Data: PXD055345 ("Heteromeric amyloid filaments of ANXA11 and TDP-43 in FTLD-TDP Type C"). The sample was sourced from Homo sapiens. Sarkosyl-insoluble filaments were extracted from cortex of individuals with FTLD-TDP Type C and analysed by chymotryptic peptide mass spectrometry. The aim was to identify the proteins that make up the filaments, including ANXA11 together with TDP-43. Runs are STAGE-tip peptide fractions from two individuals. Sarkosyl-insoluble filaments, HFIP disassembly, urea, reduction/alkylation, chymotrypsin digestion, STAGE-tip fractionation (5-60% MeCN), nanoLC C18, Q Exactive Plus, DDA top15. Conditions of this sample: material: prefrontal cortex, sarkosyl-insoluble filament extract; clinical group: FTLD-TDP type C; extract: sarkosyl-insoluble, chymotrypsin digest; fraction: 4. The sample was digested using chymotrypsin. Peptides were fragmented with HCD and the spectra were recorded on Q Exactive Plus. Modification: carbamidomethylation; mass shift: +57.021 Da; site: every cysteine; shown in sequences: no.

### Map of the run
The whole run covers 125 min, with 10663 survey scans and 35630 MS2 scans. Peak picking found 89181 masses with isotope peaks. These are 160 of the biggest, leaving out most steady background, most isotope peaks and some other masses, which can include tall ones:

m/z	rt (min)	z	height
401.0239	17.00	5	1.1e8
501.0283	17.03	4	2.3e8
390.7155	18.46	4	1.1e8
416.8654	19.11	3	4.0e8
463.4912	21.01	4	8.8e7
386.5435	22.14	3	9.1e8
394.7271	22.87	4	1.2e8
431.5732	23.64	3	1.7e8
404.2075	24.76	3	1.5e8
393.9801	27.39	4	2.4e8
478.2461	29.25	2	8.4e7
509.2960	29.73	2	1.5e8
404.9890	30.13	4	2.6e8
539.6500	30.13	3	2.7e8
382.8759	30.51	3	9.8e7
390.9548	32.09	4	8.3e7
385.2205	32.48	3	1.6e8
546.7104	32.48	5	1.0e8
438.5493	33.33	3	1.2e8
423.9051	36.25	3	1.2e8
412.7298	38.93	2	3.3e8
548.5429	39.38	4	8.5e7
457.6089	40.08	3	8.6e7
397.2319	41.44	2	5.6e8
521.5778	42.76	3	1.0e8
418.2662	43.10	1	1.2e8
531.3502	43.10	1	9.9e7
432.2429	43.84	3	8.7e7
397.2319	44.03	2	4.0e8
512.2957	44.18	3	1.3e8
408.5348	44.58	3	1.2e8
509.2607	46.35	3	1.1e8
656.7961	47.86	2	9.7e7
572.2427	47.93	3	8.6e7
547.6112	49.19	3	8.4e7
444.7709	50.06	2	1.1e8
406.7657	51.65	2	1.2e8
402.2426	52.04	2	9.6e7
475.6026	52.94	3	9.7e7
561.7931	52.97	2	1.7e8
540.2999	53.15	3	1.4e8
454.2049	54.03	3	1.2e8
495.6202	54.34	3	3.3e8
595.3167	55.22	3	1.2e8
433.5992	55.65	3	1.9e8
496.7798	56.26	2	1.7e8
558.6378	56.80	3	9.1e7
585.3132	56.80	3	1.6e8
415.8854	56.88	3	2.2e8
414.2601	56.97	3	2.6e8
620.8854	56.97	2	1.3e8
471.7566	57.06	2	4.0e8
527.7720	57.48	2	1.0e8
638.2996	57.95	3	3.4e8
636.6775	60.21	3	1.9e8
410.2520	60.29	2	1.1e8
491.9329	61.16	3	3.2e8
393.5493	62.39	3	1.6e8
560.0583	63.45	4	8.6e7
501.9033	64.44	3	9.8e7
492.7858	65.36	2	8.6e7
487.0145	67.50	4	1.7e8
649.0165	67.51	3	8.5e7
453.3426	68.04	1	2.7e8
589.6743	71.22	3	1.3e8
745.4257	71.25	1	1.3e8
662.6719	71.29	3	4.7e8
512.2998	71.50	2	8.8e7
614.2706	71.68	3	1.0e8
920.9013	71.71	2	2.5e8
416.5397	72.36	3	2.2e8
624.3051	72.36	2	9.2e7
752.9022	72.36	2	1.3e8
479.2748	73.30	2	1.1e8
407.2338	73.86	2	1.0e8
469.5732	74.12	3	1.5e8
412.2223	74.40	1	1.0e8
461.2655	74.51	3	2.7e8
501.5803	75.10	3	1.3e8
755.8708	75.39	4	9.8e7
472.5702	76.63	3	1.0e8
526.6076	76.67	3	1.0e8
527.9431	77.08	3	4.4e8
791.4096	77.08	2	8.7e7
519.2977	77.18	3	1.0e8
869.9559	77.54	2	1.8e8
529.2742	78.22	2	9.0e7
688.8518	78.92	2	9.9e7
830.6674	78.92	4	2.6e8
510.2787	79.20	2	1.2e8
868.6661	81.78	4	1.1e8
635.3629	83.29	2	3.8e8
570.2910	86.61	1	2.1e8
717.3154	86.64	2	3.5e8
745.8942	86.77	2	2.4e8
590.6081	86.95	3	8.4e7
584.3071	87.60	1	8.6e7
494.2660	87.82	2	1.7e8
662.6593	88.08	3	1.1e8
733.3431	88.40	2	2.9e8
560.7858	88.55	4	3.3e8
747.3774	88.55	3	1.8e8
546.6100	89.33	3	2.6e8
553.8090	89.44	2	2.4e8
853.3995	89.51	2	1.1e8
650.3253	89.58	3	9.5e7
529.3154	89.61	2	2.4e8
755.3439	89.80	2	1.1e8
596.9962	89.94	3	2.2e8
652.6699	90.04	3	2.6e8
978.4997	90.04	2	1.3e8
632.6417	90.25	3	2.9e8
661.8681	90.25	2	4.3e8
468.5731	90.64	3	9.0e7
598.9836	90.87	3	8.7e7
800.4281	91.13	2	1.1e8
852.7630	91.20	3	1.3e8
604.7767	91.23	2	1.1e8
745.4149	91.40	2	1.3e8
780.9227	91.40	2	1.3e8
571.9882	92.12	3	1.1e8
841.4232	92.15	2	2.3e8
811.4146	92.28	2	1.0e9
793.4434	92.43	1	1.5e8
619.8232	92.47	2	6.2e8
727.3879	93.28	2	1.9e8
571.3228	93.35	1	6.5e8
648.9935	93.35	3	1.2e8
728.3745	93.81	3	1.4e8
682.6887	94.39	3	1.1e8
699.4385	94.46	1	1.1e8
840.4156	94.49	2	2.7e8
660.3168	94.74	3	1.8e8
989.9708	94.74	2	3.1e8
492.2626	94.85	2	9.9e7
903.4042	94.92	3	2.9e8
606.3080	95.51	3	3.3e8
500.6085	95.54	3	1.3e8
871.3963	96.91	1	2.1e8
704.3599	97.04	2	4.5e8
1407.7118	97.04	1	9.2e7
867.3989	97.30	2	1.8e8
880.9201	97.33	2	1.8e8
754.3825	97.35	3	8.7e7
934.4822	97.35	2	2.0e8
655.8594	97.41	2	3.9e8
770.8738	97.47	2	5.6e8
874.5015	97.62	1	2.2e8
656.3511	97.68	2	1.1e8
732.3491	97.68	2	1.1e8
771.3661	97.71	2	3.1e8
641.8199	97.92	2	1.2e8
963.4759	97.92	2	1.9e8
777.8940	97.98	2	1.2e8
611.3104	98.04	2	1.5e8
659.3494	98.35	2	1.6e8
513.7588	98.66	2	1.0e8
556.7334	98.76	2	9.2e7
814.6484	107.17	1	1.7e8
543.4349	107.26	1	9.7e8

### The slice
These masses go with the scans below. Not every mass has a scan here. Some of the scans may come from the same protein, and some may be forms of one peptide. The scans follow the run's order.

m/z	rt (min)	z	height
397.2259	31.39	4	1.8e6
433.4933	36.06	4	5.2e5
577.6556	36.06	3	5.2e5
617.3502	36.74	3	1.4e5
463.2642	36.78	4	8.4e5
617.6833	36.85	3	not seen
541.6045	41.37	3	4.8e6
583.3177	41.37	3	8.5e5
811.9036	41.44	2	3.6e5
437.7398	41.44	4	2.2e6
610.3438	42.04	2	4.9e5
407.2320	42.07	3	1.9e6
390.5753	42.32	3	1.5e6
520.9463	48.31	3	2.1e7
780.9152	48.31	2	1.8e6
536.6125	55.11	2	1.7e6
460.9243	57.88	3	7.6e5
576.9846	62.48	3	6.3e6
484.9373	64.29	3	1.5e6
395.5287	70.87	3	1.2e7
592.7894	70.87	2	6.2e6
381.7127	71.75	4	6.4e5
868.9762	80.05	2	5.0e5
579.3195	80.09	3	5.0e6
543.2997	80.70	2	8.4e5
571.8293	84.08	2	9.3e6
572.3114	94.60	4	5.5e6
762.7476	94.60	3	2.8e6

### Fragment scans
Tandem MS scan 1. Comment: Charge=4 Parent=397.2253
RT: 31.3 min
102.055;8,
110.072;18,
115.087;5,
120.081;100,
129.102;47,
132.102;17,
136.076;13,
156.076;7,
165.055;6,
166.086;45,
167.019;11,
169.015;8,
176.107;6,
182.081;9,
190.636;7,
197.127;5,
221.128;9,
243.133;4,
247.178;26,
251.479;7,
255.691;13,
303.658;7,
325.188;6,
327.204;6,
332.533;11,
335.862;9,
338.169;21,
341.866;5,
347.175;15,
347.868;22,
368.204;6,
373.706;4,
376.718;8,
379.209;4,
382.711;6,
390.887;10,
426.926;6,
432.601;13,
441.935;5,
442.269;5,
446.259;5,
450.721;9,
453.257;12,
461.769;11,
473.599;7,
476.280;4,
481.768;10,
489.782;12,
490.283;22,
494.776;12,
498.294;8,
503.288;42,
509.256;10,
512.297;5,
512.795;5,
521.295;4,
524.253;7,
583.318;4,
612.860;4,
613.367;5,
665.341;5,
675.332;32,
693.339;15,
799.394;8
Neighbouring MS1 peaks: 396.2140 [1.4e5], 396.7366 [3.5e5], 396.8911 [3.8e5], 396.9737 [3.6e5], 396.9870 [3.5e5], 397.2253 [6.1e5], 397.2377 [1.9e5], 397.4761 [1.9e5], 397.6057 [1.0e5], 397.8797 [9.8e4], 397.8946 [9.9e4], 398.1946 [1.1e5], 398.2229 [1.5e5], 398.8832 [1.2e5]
Matches:
- KKAPIFTSEHGEKL via the M+1 peak: confident
From: Cytoplasmic protein NCK2 (NCK2, O43639)
Peak identities: imm(E) = 102.055, imm(H) = 110.072, imm(F) = 120.081, b2++ = 129.102, y1 = 132.102, y4 = 446.259, y8++ = 450.721, y9++ = 524.253, y5 = 583.318, int. PIFTSE = 675.332, y7 = 799.394

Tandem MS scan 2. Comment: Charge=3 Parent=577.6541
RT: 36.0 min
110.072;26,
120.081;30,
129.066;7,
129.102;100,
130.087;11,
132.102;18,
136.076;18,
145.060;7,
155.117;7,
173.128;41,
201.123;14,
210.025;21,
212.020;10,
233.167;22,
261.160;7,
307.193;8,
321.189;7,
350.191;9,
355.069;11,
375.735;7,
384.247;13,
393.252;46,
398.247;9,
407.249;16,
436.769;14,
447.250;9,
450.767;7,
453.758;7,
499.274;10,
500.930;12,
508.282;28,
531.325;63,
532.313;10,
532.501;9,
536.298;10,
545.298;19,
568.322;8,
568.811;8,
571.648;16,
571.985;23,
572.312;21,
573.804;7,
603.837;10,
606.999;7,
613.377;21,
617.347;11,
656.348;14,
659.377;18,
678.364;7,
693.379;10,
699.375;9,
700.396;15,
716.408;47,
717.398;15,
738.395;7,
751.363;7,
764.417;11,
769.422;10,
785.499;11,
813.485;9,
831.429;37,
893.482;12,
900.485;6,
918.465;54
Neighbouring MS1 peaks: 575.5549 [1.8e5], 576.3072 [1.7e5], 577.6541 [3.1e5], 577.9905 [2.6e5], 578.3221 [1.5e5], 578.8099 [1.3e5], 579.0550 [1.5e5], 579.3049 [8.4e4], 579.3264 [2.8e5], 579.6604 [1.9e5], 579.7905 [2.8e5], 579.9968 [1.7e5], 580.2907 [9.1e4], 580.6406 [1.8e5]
Matches:
- SLRKGASLSN[Deamidated]GQGSRVL: confident
From: Cytoplasmic protein NCK2 (NCK2, O43639)
Peak identities: int. GA = 129.066, y1 = 132.102, int. GS = 145.060, a2 = 173.128, b2 = 201.123, b6++ = 307.193, y6-H2O++ = 321.189, y7-NH3++ = 350.191, b8-H2O++ = 398.247, b8++ = 407.249, b9++ = 450.767, b10-H2O++ = 499.274, b10++ = 508.282, y5 = 531.325, p-H2O+++ = 571.648, p-NH3+++ = 571.985, b6 = 613.377, y6 = 659.377, y7-NH3 = 699.375, y7 = 716.408, a8 = 785.499, b8 = 813.485, y8 = 831.429, y9 = 918.465

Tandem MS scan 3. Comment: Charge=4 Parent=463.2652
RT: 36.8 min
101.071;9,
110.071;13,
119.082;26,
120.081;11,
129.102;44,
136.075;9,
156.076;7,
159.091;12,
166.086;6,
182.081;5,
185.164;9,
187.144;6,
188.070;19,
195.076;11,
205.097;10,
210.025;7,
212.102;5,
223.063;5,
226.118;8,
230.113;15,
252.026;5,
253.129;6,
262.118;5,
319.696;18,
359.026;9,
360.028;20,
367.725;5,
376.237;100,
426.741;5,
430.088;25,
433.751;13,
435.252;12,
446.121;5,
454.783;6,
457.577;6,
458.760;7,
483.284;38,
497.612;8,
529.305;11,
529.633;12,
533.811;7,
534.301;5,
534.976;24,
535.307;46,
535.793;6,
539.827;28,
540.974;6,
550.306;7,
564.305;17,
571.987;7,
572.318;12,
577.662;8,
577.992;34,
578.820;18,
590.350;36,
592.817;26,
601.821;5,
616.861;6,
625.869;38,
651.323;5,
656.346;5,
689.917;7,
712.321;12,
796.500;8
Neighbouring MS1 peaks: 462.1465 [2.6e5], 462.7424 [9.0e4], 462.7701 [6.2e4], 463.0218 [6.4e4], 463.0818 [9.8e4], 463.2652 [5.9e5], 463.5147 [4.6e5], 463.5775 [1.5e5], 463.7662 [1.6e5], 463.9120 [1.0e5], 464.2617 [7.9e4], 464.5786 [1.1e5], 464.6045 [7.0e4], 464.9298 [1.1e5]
Matches:
- TQQNKATLVDHGIRRL: confident
From: Acetyl-CoA carboxylase 1 (ACACA, Q13085)
Peak identities: imm(Q) = 101.071, imm(H) = 110.071, b2-H2O = 212.102, b2 = 230.113, y6-NH3++ = 367.725, y6++ = 376.237, y7++ = 433.751, p-H2O++++ = 458.760, y8++ = 483.284, y9++ = 539.827, y10++ = 590.350, y11-H2O++ = 616.861, y11++ = 625.869, y12++ = 689.917

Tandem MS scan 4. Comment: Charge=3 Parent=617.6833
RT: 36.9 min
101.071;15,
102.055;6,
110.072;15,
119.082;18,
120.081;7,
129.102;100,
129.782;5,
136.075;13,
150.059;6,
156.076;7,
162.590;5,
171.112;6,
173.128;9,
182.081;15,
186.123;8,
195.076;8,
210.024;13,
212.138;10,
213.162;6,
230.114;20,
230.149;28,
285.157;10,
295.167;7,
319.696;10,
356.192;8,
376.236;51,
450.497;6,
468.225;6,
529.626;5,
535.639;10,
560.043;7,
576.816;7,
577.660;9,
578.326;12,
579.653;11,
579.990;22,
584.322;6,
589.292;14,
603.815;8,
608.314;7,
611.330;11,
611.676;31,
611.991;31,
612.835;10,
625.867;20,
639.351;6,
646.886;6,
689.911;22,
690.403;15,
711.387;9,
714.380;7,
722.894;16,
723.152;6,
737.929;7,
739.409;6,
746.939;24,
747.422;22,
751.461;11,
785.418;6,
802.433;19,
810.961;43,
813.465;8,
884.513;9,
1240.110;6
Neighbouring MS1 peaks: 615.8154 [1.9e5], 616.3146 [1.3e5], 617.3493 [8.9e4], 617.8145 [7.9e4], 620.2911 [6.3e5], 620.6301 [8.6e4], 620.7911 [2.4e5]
Matches:
- TQQNKATLVDHGIRRL via the M+1 peak: fairly confident
From: Acetyl-CoA carboxylase 1 (ACACA, Q13085)
Peak identities: imm(Q) = 101.071, imm(H) = 110.072, b2 = 230.114, y6++ = 376.236, p-NH3+++ = 611.676, y11++ = 625.867, y12++ = 689.911, y13-H2O++ = 737.929, y13++ = 746.939, y6 = 751.461, y14++ = 810.961

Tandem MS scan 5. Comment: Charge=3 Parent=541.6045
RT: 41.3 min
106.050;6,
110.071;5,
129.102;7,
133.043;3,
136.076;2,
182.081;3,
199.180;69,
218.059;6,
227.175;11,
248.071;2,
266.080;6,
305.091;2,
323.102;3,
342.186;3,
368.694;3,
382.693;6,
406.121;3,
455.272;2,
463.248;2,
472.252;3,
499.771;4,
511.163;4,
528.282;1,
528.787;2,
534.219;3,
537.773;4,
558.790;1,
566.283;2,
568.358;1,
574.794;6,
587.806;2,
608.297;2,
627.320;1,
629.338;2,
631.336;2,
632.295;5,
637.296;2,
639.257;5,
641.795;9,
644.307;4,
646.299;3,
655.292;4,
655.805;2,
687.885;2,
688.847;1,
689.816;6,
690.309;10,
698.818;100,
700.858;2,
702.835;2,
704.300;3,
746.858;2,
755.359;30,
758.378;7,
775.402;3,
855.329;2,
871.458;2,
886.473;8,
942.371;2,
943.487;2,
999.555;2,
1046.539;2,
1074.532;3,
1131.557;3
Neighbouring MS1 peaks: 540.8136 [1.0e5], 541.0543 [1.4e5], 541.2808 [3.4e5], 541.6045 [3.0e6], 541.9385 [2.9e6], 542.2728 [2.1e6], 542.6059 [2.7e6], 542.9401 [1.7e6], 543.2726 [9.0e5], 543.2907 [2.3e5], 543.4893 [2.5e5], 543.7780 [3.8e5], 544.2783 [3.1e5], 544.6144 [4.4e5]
Matches:
- LINARLSSEKGMGCS: confident
From: Poly(rC)-binding protein 1 (PCBP1, Q15365)
Peak identities: y1 = 106.050, imm(C(cam)) = 133.043, a2 = 199.180, int. GC = 218.059, b2 = 227.175, y2-H2O = 248.071, y2 = 266.080, y3-H2O = 305.091, y3 = 323.102, int. NAR = 342.186, int. GMGC = 406.121, int. INAR = 455.272, y5 = 511.163, b5 = 568.358, y6 = 639.257, y12++ = 641.795, y13-H2O++ = 689.816, y13-NH3++ = 690.309, y13++ = 698.818, y14++ = 755.359, y8 = 855.329, y9 = 942.371

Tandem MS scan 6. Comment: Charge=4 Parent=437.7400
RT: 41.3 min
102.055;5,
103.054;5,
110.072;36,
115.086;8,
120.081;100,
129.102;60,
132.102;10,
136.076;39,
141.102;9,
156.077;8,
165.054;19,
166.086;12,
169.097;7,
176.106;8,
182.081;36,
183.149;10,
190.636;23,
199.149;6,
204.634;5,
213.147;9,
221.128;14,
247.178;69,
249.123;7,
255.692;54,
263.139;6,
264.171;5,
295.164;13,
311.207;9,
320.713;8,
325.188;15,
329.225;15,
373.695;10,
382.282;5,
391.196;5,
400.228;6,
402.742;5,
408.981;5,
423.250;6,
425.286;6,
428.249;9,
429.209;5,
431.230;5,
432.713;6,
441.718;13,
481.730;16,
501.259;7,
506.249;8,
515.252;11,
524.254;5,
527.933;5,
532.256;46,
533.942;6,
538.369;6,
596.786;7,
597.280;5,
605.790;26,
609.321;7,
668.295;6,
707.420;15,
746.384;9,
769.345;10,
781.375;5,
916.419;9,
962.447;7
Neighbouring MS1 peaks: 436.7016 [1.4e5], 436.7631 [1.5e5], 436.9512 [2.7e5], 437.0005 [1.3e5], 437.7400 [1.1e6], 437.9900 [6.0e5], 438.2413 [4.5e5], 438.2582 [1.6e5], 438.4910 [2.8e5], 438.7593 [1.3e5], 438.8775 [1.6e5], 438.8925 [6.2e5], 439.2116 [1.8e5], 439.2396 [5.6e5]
Matches:
- KKAPIFTSEHGEKLY: confident
From: Cytoplasmic protein NCK2 (NCK2, O43639)
Peak identities: imm(E) = 102.055, imm(H) = 110.072, imm(F) = 120.081, b2++ = 129.102, imm(Y) = 136.076, int. AP-CO = 141.102, int. AP = 169.097, y1 = 182.081, b4-NH3++ = 204.634, b4++ = 213.147, int. FT-CO = 221.128, int. FT = 249.123, y2 = 295.164, b3-NH3 = 311.207, y6++ = 373.695, b4 = 425.286, int. GEKL = 428.249, y7-H2O++ = 429.209, y8++ = 481.730, y9++ = 532.256, b5 = 538.369, y10-H2O++ = 596.786, y10-NH3++ = 597.280, y10++ = 605.790, y5 = 609.321, y6 = 746.384, y8 = 962.447

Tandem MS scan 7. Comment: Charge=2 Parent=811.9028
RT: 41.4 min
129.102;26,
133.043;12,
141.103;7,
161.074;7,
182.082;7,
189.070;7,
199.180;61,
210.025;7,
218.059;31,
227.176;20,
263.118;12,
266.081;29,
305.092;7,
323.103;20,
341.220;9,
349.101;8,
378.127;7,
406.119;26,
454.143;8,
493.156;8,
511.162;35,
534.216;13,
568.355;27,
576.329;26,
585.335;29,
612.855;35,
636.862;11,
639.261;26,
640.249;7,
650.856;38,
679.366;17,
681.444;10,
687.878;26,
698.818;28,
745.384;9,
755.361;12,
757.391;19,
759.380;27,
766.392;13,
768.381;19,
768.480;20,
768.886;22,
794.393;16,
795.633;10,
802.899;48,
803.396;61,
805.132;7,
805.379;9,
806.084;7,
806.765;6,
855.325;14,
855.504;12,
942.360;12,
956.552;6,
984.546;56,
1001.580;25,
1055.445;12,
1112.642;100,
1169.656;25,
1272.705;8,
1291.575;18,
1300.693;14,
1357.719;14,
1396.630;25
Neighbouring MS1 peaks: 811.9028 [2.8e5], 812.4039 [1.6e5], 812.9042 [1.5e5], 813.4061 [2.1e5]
Same neutral mass as scan 5, in a different charge state and at about the same time. Shared peaks include scan 5's y2, y3, y5, y6, y8, y9, y13++ and y14++.
Matches:
- LINARLSSEKGMGCS: confident
From: Poly(rC)-binding protein 1 (PCBP1, Q15365)
Peak identities: imm(C(cam)) = 133.043, int. GM-CO = 161.074, int. GM = 189.070, a2 = 199.180, int. GC = 218.059, b2 = 227.176, y2 = 266.081, y3-H2O = 305.092, y3 = 323.103, b3 = 341.220, int. MGC = 349.101, int. GMGC = 406.119, y4 = 454.143, y5-H2O = 493.156, y5 = 511.162, b5 = 568.355, b11-H2O++ = 576.329, b11++ = 585.335, y6 = 639.261, b12++ = 650.856, b13++ = 679.366, b6 = 681.444, y13++ = 698.818, y14++ = 755.361, b14++ = 759.380, b7 = 768.480, p-H2O++ = 802.899, p-NH3++ = 803.396, y8 = 855.325, b8 = 855.504, y9 = 942.360, a9 = 956.552, b9 = 984.546, y10 = 1055.445, b10 = 1112.642, b11 = 1169.656, a12 = 1272.705, b12 = 1300.693, b13 = 1357.719, y13 = 1396.630

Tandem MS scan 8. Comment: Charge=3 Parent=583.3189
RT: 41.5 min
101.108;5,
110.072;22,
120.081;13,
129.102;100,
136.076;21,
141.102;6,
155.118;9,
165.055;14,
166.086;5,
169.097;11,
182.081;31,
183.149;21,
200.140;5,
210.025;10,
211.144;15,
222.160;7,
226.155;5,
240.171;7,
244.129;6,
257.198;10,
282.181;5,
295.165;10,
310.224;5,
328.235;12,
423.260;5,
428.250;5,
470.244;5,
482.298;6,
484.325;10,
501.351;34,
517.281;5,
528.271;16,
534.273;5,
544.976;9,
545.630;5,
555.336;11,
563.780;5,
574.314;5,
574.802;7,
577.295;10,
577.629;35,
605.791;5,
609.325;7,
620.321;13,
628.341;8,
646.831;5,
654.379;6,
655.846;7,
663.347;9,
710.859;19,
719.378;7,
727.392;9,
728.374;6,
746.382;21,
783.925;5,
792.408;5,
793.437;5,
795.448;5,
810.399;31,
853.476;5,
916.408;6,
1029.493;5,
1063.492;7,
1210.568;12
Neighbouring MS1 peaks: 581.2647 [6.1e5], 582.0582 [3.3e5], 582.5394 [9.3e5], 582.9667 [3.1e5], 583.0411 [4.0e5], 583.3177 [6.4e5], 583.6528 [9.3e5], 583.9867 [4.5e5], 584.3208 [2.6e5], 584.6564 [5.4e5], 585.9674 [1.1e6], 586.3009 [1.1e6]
Same neutral mass as scan 6, at another charge and at about the same time. Recurring here: scan 6's b2++, y1, y2, y5, y6 and y10++.
Matches:
- KKAPIFTSEHGEKLY: confident
From: Cytoplasmic protein NCK2 (NCK2, O43639)
Peak identities: a1 = 101.108, imm(H) = 110.072, imm(F) = 120.081, b2++ = 129.102, imm(Y) = 136.076, int. AP-CO = 141.102, int. AP = 169.097, y1 = 182.081, int. PI-CO = 183.149, int. KA = 200.140, int. PI = 211.144, b2-NH3 = 240.171, b2 = 257.198, int. API = 282.181, y2 = 295.165, b3-H2O = 310.224, b3 = 328.235, y3 = 423.260, int. GEKL = 428.250, y10++ = 605.791, y5 = 609.325, b12++ = 663.347, y12++ = 710.859, b13++ = 727.392, y6-H2O = 728.374, y6 = 746.382, y10 = 1210.568

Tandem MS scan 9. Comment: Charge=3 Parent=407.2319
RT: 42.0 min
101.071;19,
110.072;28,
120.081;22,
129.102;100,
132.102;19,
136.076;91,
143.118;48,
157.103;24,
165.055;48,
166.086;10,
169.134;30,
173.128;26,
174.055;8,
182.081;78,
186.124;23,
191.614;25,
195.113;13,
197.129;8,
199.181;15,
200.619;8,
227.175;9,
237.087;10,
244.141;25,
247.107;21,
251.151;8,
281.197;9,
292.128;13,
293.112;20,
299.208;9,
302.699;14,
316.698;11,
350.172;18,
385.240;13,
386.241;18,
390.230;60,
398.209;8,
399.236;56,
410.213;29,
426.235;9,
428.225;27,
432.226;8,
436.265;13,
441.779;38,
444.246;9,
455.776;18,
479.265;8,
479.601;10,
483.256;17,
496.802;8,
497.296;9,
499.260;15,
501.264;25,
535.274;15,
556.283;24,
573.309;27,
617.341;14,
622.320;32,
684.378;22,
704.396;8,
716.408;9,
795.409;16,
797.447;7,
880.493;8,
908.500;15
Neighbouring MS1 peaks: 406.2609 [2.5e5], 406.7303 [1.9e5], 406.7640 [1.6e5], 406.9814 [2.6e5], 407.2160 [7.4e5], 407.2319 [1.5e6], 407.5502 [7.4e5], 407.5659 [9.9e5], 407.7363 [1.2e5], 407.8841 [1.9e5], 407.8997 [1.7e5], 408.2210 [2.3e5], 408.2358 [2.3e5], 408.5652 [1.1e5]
Matches:
- RSPSAGKLIQY: confident
From: Acetyl-CoA carboxylase 1 (ACACA, Q13085)
Peak identities: imm(Q) = 101.071, imm(Y) = 136.076, y1 = 182.081, b2 = 244.141, y2-H2O = 292.128, y2-NH3 = 293.112, int. GKL = 299.208, b8-H2O++ = 390.230, b8++ = 399.236, b4-H2O = 410.213, b4 = 428.225, b9++ = 455.776, b5 = 499.260, b6 = 556.283, b7 = 684.378, y6-NH3 = 704.396

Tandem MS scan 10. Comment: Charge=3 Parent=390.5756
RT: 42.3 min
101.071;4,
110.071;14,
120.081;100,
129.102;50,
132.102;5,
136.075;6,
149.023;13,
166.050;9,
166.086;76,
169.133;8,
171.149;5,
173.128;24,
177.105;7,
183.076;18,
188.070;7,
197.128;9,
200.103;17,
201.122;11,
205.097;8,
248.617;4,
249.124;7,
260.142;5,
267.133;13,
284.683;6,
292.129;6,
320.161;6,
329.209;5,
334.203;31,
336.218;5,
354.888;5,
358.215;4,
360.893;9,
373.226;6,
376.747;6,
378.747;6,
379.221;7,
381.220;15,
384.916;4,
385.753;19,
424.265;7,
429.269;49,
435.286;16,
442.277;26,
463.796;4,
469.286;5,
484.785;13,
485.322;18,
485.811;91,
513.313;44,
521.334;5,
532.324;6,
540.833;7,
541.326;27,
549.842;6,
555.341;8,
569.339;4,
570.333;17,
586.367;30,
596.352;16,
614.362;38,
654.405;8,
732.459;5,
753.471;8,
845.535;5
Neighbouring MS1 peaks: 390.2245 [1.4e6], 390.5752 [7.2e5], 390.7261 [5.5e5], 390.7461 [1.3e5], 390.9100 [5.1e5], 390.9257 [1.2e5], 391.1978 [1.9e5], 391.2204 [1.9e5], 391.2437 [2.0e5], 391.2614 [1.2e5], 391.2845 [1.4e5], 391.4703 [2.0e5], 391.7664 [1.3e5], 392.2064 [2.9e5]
Matches:
- AQTVVVGRARL: confident
From: Acetyl-CoA carboxylase 1 (ACACA, Q13085)
Peak identities: imm(Q) = 101.071, y1 = 132.102, b2-NH3 = 183.076, b2 = 200.103, y6++ = 336.218, y7++ = 385.753, y8++ = 435.286, y9++ = 485.811, y10-H2O++ = 540.833, y10-NH3++ = 541.326, y10++ = 549.842, y5-NH3 = 555.341, y6-NH3 = 654.405, y7-NH3 = 753.471

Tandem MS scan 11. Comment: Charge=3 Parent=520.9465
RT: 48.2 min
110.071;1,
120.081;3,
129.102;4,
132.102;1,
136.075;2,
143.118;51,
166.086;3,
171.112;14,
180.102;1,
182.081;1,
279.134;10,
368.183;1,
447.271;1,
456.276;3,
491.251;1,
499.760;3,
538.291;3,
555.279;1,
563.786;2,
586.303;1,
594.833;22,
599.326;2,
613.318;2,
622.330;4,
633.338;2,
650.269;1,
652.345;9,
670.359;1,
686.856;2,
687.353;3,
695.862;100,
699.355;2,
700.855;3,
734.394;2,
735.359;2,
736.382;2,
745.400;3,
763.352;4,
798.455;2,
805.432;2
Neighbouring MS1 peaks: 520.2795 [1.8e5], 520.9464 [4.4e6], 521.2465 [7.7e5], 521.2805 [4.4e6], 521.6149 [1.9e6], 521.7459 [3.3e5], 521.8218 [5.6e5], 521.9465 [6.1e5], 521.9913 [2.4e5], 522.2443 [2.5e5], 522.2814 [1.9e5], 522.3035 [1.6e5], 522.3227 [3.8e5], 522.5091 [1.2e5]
Matches:
- AVSDLNRAGQRQVF: confident
From: Pyruvate carboxylase, mitochondrial (PC, P11498)
Peak identities: imm(F) = 120.081, a2 = 143.118, y1 = 166.086, b2 = 171.112, y9++ = 538.291, y10++ = 594.833, y11++ = 652.345, y12-H2O++ = 686.856, y12-NH3++ = 687.353, y12++ = 695.862, y6 = 734.394, y13++ = 745.400, y7 = 805.432

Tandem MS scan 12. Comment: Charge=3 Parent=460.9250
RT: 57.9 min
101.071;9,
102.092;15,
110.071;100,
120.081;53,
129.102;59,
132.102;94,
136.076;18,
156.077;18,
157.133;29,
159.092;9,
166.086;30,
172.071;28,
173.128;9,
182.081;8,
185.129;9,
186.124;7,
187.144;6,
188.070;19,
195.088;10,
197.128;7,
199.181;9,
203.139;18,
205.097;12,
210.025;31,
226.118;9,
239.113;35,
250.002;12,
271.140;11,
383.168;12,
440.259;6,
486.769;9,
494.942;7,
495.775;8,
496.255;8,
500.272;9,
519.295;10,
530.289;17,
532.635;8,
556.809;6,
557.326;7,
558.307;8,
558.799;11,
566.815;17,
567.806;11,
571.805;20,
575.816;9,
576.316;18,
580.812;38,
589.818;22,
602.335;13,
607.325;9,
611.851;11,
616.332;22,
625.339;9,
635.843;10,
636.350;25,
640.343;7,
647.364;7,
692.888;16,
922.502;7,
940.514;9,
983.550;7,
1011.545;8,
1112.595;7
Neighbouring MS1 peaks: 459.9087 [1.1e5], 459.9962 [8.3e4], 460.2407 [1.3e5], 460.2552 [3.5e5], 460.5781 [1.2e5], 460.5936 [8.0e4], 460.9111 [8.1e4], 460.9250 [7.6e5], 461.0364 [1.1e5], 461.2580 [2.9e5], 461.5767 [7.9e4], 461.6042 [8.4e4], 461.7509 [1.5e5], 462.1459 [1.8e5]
Matches:
- HTGSLPRIQSTAL: confident
From: Acetyl-CoA carboxylase 1 (ACACA, Q13085)
Peak identities: imm(Q) = 101.071, imm(H) = 110.071, y1 = 132.102, y2-H2O = 185.129, y2 = 203.139, b2 = 239.113, b4 = 383.168, b9-H2O++ = 486.769, b9++ = 495.775, b5 = 496.255, b10-H2O++ = 530.289, b11-H2O++ = 580.812, b11++ = 589.818, b12-H2O++ = 616.332, b12++ = 625.339

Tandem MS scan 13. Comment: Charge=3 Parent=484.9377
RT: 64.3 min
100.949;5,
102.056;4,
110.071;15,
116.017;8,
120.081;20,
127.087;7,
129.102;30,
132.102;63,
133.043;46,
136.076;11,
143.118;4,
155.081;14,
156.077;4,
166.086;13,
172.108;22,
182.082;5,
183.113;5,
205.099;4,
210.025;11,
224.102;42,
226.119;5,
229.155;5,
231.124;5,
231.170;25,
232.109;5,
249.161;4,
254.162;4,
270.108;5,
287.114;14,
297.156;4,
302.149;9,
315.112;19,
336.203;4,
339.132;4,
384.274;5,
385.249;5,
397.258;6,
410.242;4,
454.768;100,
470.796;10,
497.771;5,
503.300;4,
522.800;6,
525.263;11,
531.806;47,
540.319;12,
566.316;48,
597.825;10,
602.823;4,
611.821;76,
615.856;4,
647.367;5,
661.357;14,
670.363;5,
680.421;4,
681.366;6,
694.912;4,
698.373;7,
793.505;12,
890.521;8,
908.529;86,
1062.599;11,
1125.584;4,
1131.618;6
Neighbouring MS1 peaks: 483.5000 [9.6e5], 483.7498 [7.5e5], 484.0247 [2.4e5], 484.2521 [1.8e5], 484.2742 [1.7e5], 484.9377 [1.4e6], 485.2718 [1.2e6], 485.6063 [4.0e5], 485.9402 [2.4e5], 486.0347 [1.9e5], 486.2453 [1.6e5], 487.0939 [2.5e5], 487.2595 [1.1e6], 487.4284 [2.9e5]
Matches:
- VKRPGAALDPGCVL: confident
From: Acetyl-CoA carboxylase 1 (ACACA, Q13085)
Peak identities: int. PG-CO = 127.087, y1 = 132.102, imm(C(cam)) = 133.043, int. PG = 155.081, int. PGA = 226.119, y2 = 231.170, int. RP = 254.162, int. DPG = 270.108, int. PGAA = 297.156, int. PGC = 315.112, b3 = 384.274, b8++ = 397.258, int. PGAAL = 410.242, b9++ = 454.768, b10++ = 503.300, b11-H2O++ = 522.800, int. PGAALD = 525.263, b11++ = 531.806, b12-H2O++ = 602.823, b12++ = 611.821, b13++ = 661.357, b7 = 680.421, b8 = 793.505, b9-H2O = 890.521, b9 = 908.529, b11 = 1062.599

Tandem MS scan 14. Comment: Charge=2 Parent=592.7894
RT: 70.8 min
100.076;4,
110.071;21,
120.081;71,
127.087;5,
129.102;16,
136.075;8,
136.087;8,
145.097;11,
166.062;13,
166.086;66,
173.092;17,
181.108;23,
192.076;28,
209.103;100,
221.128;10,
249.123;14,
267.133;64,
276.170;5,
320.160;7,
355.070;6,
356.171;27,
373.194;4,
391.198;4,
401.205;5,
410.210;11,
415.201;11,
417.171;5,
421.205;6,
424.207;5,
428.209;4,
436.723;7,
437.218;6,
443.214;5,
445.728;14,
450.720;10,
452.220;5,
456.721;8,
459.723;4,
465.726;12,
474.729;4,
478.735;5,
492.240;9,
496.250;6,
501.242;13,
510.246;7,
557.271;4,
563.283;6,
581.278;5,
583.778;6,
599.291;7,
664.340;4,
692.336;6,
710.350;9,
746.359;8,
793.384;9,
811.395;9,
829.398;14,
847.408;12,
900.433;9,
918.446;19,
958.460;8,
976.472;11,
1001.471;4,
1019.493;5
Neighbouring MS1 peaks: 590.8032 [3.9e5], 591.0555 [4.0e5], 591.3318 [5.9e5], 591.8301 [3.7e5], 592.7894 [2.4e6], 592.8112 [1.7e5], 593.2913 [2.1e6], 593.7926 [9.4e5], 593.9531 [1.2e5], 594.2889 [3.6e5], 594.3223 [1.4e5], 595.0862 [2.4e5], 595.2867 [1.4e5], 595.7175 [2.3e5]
Matches:
- AHFKDFTATF: confident
From: Pyruvate carboxylase, mitochondrial (PC, P11498)
Peak identities: imm(H) = 110.071, imm(F) = 120.081, int. TA-CO = 145.097, y1 = 166.086, int. TA = 173.092, a2 = 181.108, b2 = 209.103, y2-H2O = 249.123, y2 = 267.133, int. FK = 276.170, y3-H2O = 320.160, b3 = 356.171, int. FKD = 391.198, y7++ = 415.201, y4-H2O = 421.205, b7++ = 424.207, b8-H2O++ = 450.720, b8++ = 459.723, int. KDFT = 492.240, b9-H2O++ = 501.242, b9++ = 510.246, y9++ = 557.271, b5-H2O = 581.278, p-H2O++ = 583.778, b5 = 599.291, b6 = 746.359, y7-H2O = 811.395, y7 = 829.398, b7 = 847.408, b8-H2O = 900.433, b8 = 918.446, y8-H2O = 958.460, y8 = 976.472, b9-H2O = 1001.471, b9 = 1019.493

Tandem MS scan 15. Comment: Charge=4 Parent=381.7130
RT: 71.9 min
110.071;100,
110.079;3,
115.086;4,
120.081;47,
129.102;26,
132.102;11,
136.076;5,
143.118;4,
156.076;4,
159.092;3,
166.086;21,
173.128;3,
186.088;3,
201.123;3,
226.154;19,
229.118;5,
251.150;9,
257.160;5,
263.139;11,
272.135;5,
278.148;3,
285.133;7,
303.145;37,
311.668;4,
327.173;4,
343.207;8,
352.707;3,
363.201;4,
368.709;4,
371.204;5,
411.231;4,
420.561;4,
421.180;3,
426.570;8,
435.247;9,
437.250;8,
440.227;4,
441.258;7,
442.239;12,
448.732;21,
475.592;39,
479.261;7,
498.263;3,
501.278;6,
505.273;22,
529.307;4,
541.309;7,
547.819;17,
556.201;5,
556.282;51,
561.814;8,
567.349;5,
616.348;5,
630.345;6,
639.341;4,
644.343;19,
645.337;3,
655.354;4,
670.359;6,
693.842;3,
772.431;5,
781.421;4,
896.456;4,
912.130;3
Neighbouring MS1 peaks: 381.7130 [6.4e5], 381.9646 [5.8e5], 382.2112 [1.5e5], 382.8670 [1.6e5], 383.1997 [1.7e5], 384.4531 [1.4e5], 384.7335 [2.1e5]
Matches:
- VDRVANPKDIIHF: confident
From: Double-strand break repair protein MRE11 (MRE11, P49959)
Peak identities: imm(H) = 110.071, imm(F) = 120.081, y1 = 166.086, int. AN = 186.088, int. DI-CO = 201.123, int. PK = 226.154, int. DI = 229.118, int. IH = 251.150, int. DR = 272.135, y2-H2O = 285.133, y2 = 303.145, a3 = 343.207, b3 = 371.204, int. ANPK = 411.231, y7++ = 435.247, y11+++ = 437.250, int. RVAN = 441.258, int. DRVA = 442.239, y12+++ = 475.592, int. DIIH = 479.261, b9++ = 498.263, y4 = 529.307, b5 = 541.309, int. PKDII = 567.349, y5 = 644.343, b6 = 655.354, y6 = 772.431

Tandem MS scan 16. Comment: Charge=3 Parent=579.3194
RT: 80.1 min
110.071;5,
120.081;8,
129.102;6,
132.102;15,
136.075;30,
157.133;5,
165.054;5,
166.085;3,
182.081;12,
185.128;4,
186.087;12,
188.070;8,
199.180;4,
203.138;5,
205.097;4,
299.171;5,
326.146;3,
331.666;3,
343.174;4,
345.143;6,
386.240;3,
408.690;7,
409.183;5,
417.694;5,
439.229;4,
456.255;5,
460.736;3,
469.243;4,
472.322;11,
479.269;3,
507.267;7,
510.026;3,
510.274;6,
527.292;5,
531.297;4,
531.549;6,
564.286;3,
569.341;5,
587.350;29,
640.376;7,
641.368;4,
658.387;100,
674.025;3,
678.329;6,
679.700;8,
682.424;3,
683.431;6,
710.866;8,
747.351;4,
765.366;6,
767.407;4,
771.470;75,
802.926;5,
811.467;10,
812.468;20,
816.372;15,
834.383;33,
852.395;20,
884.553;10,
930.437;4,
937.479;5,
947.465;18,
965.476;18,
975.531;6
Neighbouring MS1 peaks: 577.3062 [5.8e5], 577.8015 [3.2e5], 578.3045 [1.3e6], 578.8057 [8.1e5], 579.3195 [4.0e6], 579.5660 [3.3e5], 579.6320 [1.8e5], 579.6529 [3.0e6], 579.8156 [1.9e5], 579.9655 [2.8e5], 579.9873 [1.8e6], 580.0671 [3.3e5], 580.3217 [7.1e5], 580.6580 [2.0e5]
Matches:
- ANIAHGNSSIIADRIAL: confident
From: C-1-tetrahydrofolate synthase, cytoplasmic (MTHFD1, P11586)
Peak identities: imm(H) = 110.071, y1 = 132.102, y2-H2O = 185.128, b2 = 186.087, y2 = 203.138, b3 = 299.171, int. ADR = 343.174, y7++ = 386.240, b9-H2O++ = 417.694, int. IADR = 456.255, y4 = 472.322, a5 = 479.269, b5 = 507.267, b6 = 564.286, y5-H2O = 569.341, y5 = 587.350, y6-H2O = 640.376, y6 = 658.387, b7 = 678.329, b14++ = 710.866, b8-H2O = 747.351, b8 = 765.366, b15++ = 767.407, y7 = 771.470, b16++ = 802.926, b9-H2O = 834.383, b9 = 852.395, y8 = 884.553, a10 = 937.479, b10-H2O = 947.465, b10 = 965.476

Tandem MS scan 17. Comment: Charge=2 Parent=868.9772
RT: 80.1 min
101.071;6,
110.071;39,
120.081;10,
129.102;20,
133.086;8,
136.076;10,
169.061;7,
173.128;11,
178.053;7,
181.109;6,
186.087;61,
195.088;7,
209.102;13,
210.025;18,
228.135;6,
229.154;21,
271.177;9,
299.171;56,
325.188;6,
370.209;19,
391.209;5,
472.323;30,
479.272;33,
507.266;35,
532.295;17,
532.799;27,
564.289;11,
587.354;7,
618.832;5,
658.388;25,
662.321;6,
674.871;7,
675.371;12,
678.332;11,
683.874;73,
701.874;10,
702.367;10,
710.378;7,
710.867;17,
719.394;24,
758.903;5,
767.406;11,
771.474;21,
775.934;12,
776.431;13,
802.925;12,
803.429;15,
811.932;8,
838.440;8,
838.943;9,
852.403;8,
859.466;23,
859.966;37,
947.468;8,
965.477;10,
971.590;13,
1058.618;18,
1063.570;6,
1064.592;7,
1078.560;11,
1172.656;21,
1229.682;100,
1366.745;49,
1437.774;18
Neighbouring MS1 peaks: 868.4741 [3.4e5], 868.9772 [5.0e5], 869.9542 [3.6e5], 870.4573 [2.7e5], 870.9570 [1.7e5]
Matches:
- ANIAHGNSSIIADRIAL via the M+1 peak: confident
From: C-1-tetrahydrofolate synthase, cytoplasmic (MTHFD1, P11586)
Peak identities: imm(H) = 110.071, b2-NH3 = 169.061, int. AH-CO = 181.109, b2 = 186.087, int. HG = 195.088, int. AH = 209.102, int. NI = 228.135, a3 = 271.177, b3 = 299.171, b4 = 370.209, y4 = 472.323, a5 = 479.272, b5 = 507.266, b6 = 564.289, y5 = 587.354, y6 = 658.388, y13-H2O++ = 674.871, y13-H2O++ isotope = 675.371, b7 = 678.332, y13++ = 683.874, y14-H2O++ = 710.378, b14++ = 710.867, y14++ = 719.394, b15-NH3++ = 758.903, b15++ = 767.406, y7 = 771.474, y15++ = 775.934, y15++ isotope = 776.431, b16++ = 802.925, b16++ isotope = 803.429, b9 = 852.403, p-H2O++ = 859.466, p-NH3++ = 859.966, b10-H2O = 947.468, b10 = 965.477, y9 = 971.590, y10 = 1058.618, b11 = 1078.560, y11 = 1172.656, y12 = 1229.682, y13 = 1366.745, y14 = 1437.774

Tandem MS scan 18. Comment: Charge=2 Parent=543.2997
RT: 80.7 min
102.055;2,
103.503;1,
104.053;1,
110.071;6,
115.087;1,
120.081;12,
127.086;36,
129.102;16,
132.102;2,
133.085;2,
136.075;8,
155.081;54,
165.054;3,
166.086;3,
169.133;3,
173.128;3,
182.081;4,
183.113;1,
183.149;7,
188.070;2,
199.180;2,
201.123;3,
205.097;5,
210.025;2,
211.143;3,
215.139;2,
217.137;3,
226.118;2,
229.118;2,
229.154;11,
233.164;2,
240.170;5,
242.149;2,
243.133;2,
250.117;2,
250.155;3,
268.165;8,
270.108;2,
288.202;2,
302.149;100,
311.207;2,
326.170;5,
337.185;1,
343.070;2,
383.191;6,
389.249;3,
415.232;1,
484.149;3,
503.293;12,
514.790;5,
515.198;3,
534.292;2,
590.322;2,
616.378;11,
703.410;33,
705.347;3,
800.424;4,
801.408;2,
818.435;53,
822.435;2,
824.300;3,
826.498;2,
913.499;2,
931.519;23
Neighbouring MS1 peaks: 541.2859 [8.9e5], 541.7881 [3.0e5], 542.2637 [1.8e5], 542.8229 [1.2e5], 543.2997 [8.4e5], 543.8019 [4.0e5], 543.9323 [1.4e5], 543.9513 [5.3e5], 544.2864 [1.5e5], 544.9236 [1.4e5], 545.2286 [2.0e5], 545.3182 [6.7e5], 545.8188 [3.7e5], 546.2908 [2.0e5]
Matches:
- GPLDSLNTRL: confident
From: Pyruvate carboxylase, mitochondrial (PC, P11498)
Peak identities: a2 = 127.086, y1 = 132.102, b2 = 155.081, int. SL-CO = 173.128, int. SL-H2O = 183.113, int. PL-CO = 183.149, int. SL = 201.123, int. PL = 211.143, int. LD = 229.118, a3 = 240.170, b3-H2O = 250.155, b3 = 268.165, y2 = 288.202, int. PLD = 326.170, b4 = 383.191, y3 = 389.249, y4 = 503.293, y9++ = 514.790, p-H2O++ = 534.292, y5 = 616.378, y6 = 703.410, y7-H2O = 800.424, y7-NH3 = 801.408, y7 = 818.435, y8 = 931.519

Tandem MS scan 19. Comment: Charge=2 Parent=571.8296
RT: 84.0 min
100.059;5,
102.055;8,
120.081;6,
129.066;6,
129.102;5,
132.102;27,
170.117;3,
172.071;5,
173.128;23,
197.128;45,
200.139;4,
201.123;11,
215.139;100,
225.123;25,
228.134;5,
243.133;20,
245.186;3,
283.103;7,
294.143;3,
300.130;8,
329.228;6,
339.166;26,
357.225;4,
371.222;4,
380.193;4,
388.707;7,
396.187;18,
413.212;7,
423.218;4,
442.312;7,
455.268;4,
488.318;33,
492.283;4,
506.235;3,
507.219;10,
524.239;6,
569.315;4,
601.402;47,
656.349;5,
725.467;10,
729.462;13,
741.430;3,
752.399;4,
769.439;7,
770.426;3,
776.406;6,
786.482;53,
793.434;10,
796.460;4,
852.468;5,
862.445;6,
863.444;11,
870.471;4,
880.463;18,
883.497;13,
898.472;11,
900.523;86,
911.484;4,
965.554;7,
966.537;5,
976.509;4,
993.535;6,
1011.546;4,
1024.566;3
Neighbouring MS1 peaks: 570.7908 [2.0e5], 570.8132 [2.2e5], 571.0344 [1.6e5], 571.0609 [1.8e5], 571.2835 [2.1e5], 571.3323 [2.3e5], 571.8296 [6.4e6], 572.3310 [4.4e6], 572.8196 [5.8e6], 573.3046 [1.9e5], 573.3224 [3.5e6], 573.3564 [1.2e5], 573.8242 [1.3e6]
Matches:
- ELNGQLRSIL: confident
From: Pyruvate carboxylase, mitochondrial (PC, P11498)
Peak identities: a1 = 102.055, y1 = 132.102, int. NG = 172.071, int. SI-CO = 173.128, int. LN-CO = 200.139, int. SI = 201.123, a2 = 215.139, b2-H2O = 225.123, int. LN = 228.134, b2 = 243.133, y2 = 245.186, int. NGQ = 300.130, b3-H2O = 339.166, int. LRS = 357.225, b4-H2O = 396.187, int. LNGQ = 413.212, int. GQLR = 455.268, y4 = 488.318, y5 = 601.402, y6 = 729.462, y7 = 786.482, b7-H2O = 793.434, b8-H2O = 880.463, y8-NH3 = 883.497, b8 = 898.472, y8 = 900.523

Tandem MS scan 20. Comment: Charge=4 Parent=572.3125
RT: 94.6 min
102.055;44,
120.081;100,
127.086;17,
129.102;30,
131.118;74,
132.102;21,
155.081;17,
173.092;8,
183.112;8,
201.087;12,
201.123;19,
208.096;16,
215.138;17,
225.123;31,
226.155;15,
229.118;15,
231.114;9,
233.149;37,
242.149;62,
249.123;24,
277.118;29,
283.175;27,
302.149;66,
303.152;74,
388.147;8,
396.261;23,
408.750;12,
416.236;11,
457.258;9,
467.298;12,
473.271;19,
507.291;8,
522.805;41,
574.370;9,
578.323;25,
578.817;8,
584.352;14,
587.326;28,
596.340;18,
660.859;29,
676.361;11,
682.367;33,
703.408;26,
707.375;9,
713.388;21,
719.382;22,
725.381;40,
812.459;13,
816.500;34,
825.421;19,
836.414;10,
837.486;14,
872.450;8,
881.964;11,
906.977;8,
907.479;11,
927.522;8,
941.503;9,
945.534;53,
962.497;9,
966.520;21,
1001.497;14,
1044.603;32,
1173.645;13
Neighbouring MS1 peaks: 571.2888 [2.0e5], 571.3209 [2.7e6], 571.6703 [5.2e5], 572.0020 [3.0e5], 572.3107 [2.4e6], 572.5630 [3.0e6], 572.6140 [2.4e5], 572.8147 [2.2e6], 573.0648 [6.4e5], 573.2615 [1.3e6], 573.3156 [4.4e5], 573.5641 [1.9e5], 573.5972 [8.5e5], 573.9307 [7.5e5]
Matches:
- LQGPKIAEEFEVELERGKTL: confident
From: Pyruvate carboxylase, mitochondrial (PC, P11498)
Peak identities: imm(E) = 102.055, imm(F) = 120.081, int. GP-CO = 127.086, y1 = 132.102, int. GP = 155.081, int. AE-CO = 173.092, int. AE = 201.087, y4-NH3++ = 201.123, y2-H2O = 215.138, b2-NH3 = 225.123, int. PK = 226.155, int. EV = 229.118, y2 = 233.149, b2 = 242.149, int. EF-CO = 249.123, int. EF = 277.118, int. GPK = 283.175, int. GPKI = 396.261, y7++ = 408.750, y8++ = 473.271, b5-NH3 = 507.291, y9++ = 522.805, y5 = 574.370, y10-H2O++ = 578.323, y10-NH3++ = 578.817, y10++ = 587.326, y11++ = 660.859, y18+++ = 682.367, y6 = 703.408, y12++ = 725.381, y7 = 816.500, y14++ = 825.421, b8 = 837.486, y15++ = 881.964, y8-H2O = 927.522, y8 = 945.534, b9 = 966.520, y9 = 1044.603, y10 = 1173.645

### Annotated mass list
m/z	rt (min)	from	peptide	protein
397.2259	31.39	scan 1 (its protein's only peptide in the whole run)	KKAPIFTSEHGEKL via the M+1 peak	NCK2 (rests on one peptide)
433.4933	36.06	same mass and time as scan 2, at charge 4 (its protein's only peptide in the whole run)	SLRKGASLSN[Deamidated]GQGSRVL	NCK2 (rests on one peptide)
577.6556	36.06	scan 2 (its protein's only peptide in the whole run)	SLRKGASLSN[Deamidated]GQGSRVL	NCK2 (rests on one peptide)
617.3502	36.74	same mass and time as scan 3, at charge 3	TQQNKATLVDHGIRRL	ACACA
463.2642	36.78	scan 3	TQQNKATLVDHGIRRL	ACACA
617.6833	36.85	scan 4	TQQNKATLVDHGIRRL via the M+1 peak	ACACA
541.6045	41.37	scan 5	LINARLSSEKGMGCS	PCBP1
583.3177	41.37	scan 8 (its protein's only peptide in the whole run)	KKAPIFTSEHGEKLY	NCK2 (rests on one peptide)
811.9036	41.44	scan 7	LINARLSSEKGMGCS	PCBP1
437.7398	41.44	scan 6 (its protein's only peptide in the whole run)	KKAPIFTSEHGEKLY	NCK2 (rests on one peptide)
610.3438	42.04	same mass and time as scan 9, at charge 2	RSPSAGKLIQY	ACACA
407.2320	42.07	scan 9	RSPSAGKLIQY	ACACA
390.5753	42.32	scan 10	AQTVVVGRARL	ACACA
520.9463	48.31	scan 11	AVSDLNRAGQRQVF	PC
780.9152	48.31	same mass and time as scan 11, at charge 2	AVSDLNRAGQRQVF	PC
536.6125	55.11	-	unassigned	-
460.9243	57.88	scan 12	HTGSLPRIQSTAL	ACACA
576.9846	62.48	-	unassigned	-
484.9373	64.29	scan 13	VKRPGAALDPGCVL	ACACA
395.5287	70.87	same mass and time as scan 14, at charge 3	AHFKDFTATF	PC
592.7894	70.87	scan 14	AHFKDFTATF	PC
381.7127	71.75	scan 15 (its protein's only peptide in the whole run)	VDRVANPKDIIHF	MRE11 (rests on one peptide)
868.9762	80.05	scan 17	ANIAHGNSSIIADRIAL via the M+1 peak	MTHFD1
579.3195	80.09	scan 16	ANIAHGNSSIIADRIAL	MTHFD1
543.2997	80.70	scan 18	GPLDSLNTRL	PC
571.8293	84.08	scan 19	ELNGQLRSIL	PC
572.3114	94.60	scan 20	LQGPKIAEEFEVELERGKTL	PC
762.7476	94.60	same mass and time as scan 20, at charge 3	LQGPKIAEEFEVELERGKTL	PC

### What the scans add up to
- Scans 1, 2, 6 and 8: 3 peptides of Cytoplasmic protein NCK2 (NCK2, O43639). These scans cover residues 181-197 and 360-374 of its 380 residues.
- Scans 3, 4, 9, 10, 12 and 13: 5 peptides of Acetyl-CoA carboxylase 1 (ACACA, Q13085). These scans cover residues 755-765, 802-815, 832-844, 1312-1327 and 1968-1978 of its 2346 residues.
- Scans 11, 14, 18, 19 and 20: 5 peptides of Pyruvate carboxylase, mitochondrial (PC, P11498). These scans cover residues 1018-1037, 1039-1058, 1064-1077 and 1079-1088 of its 1178 residues.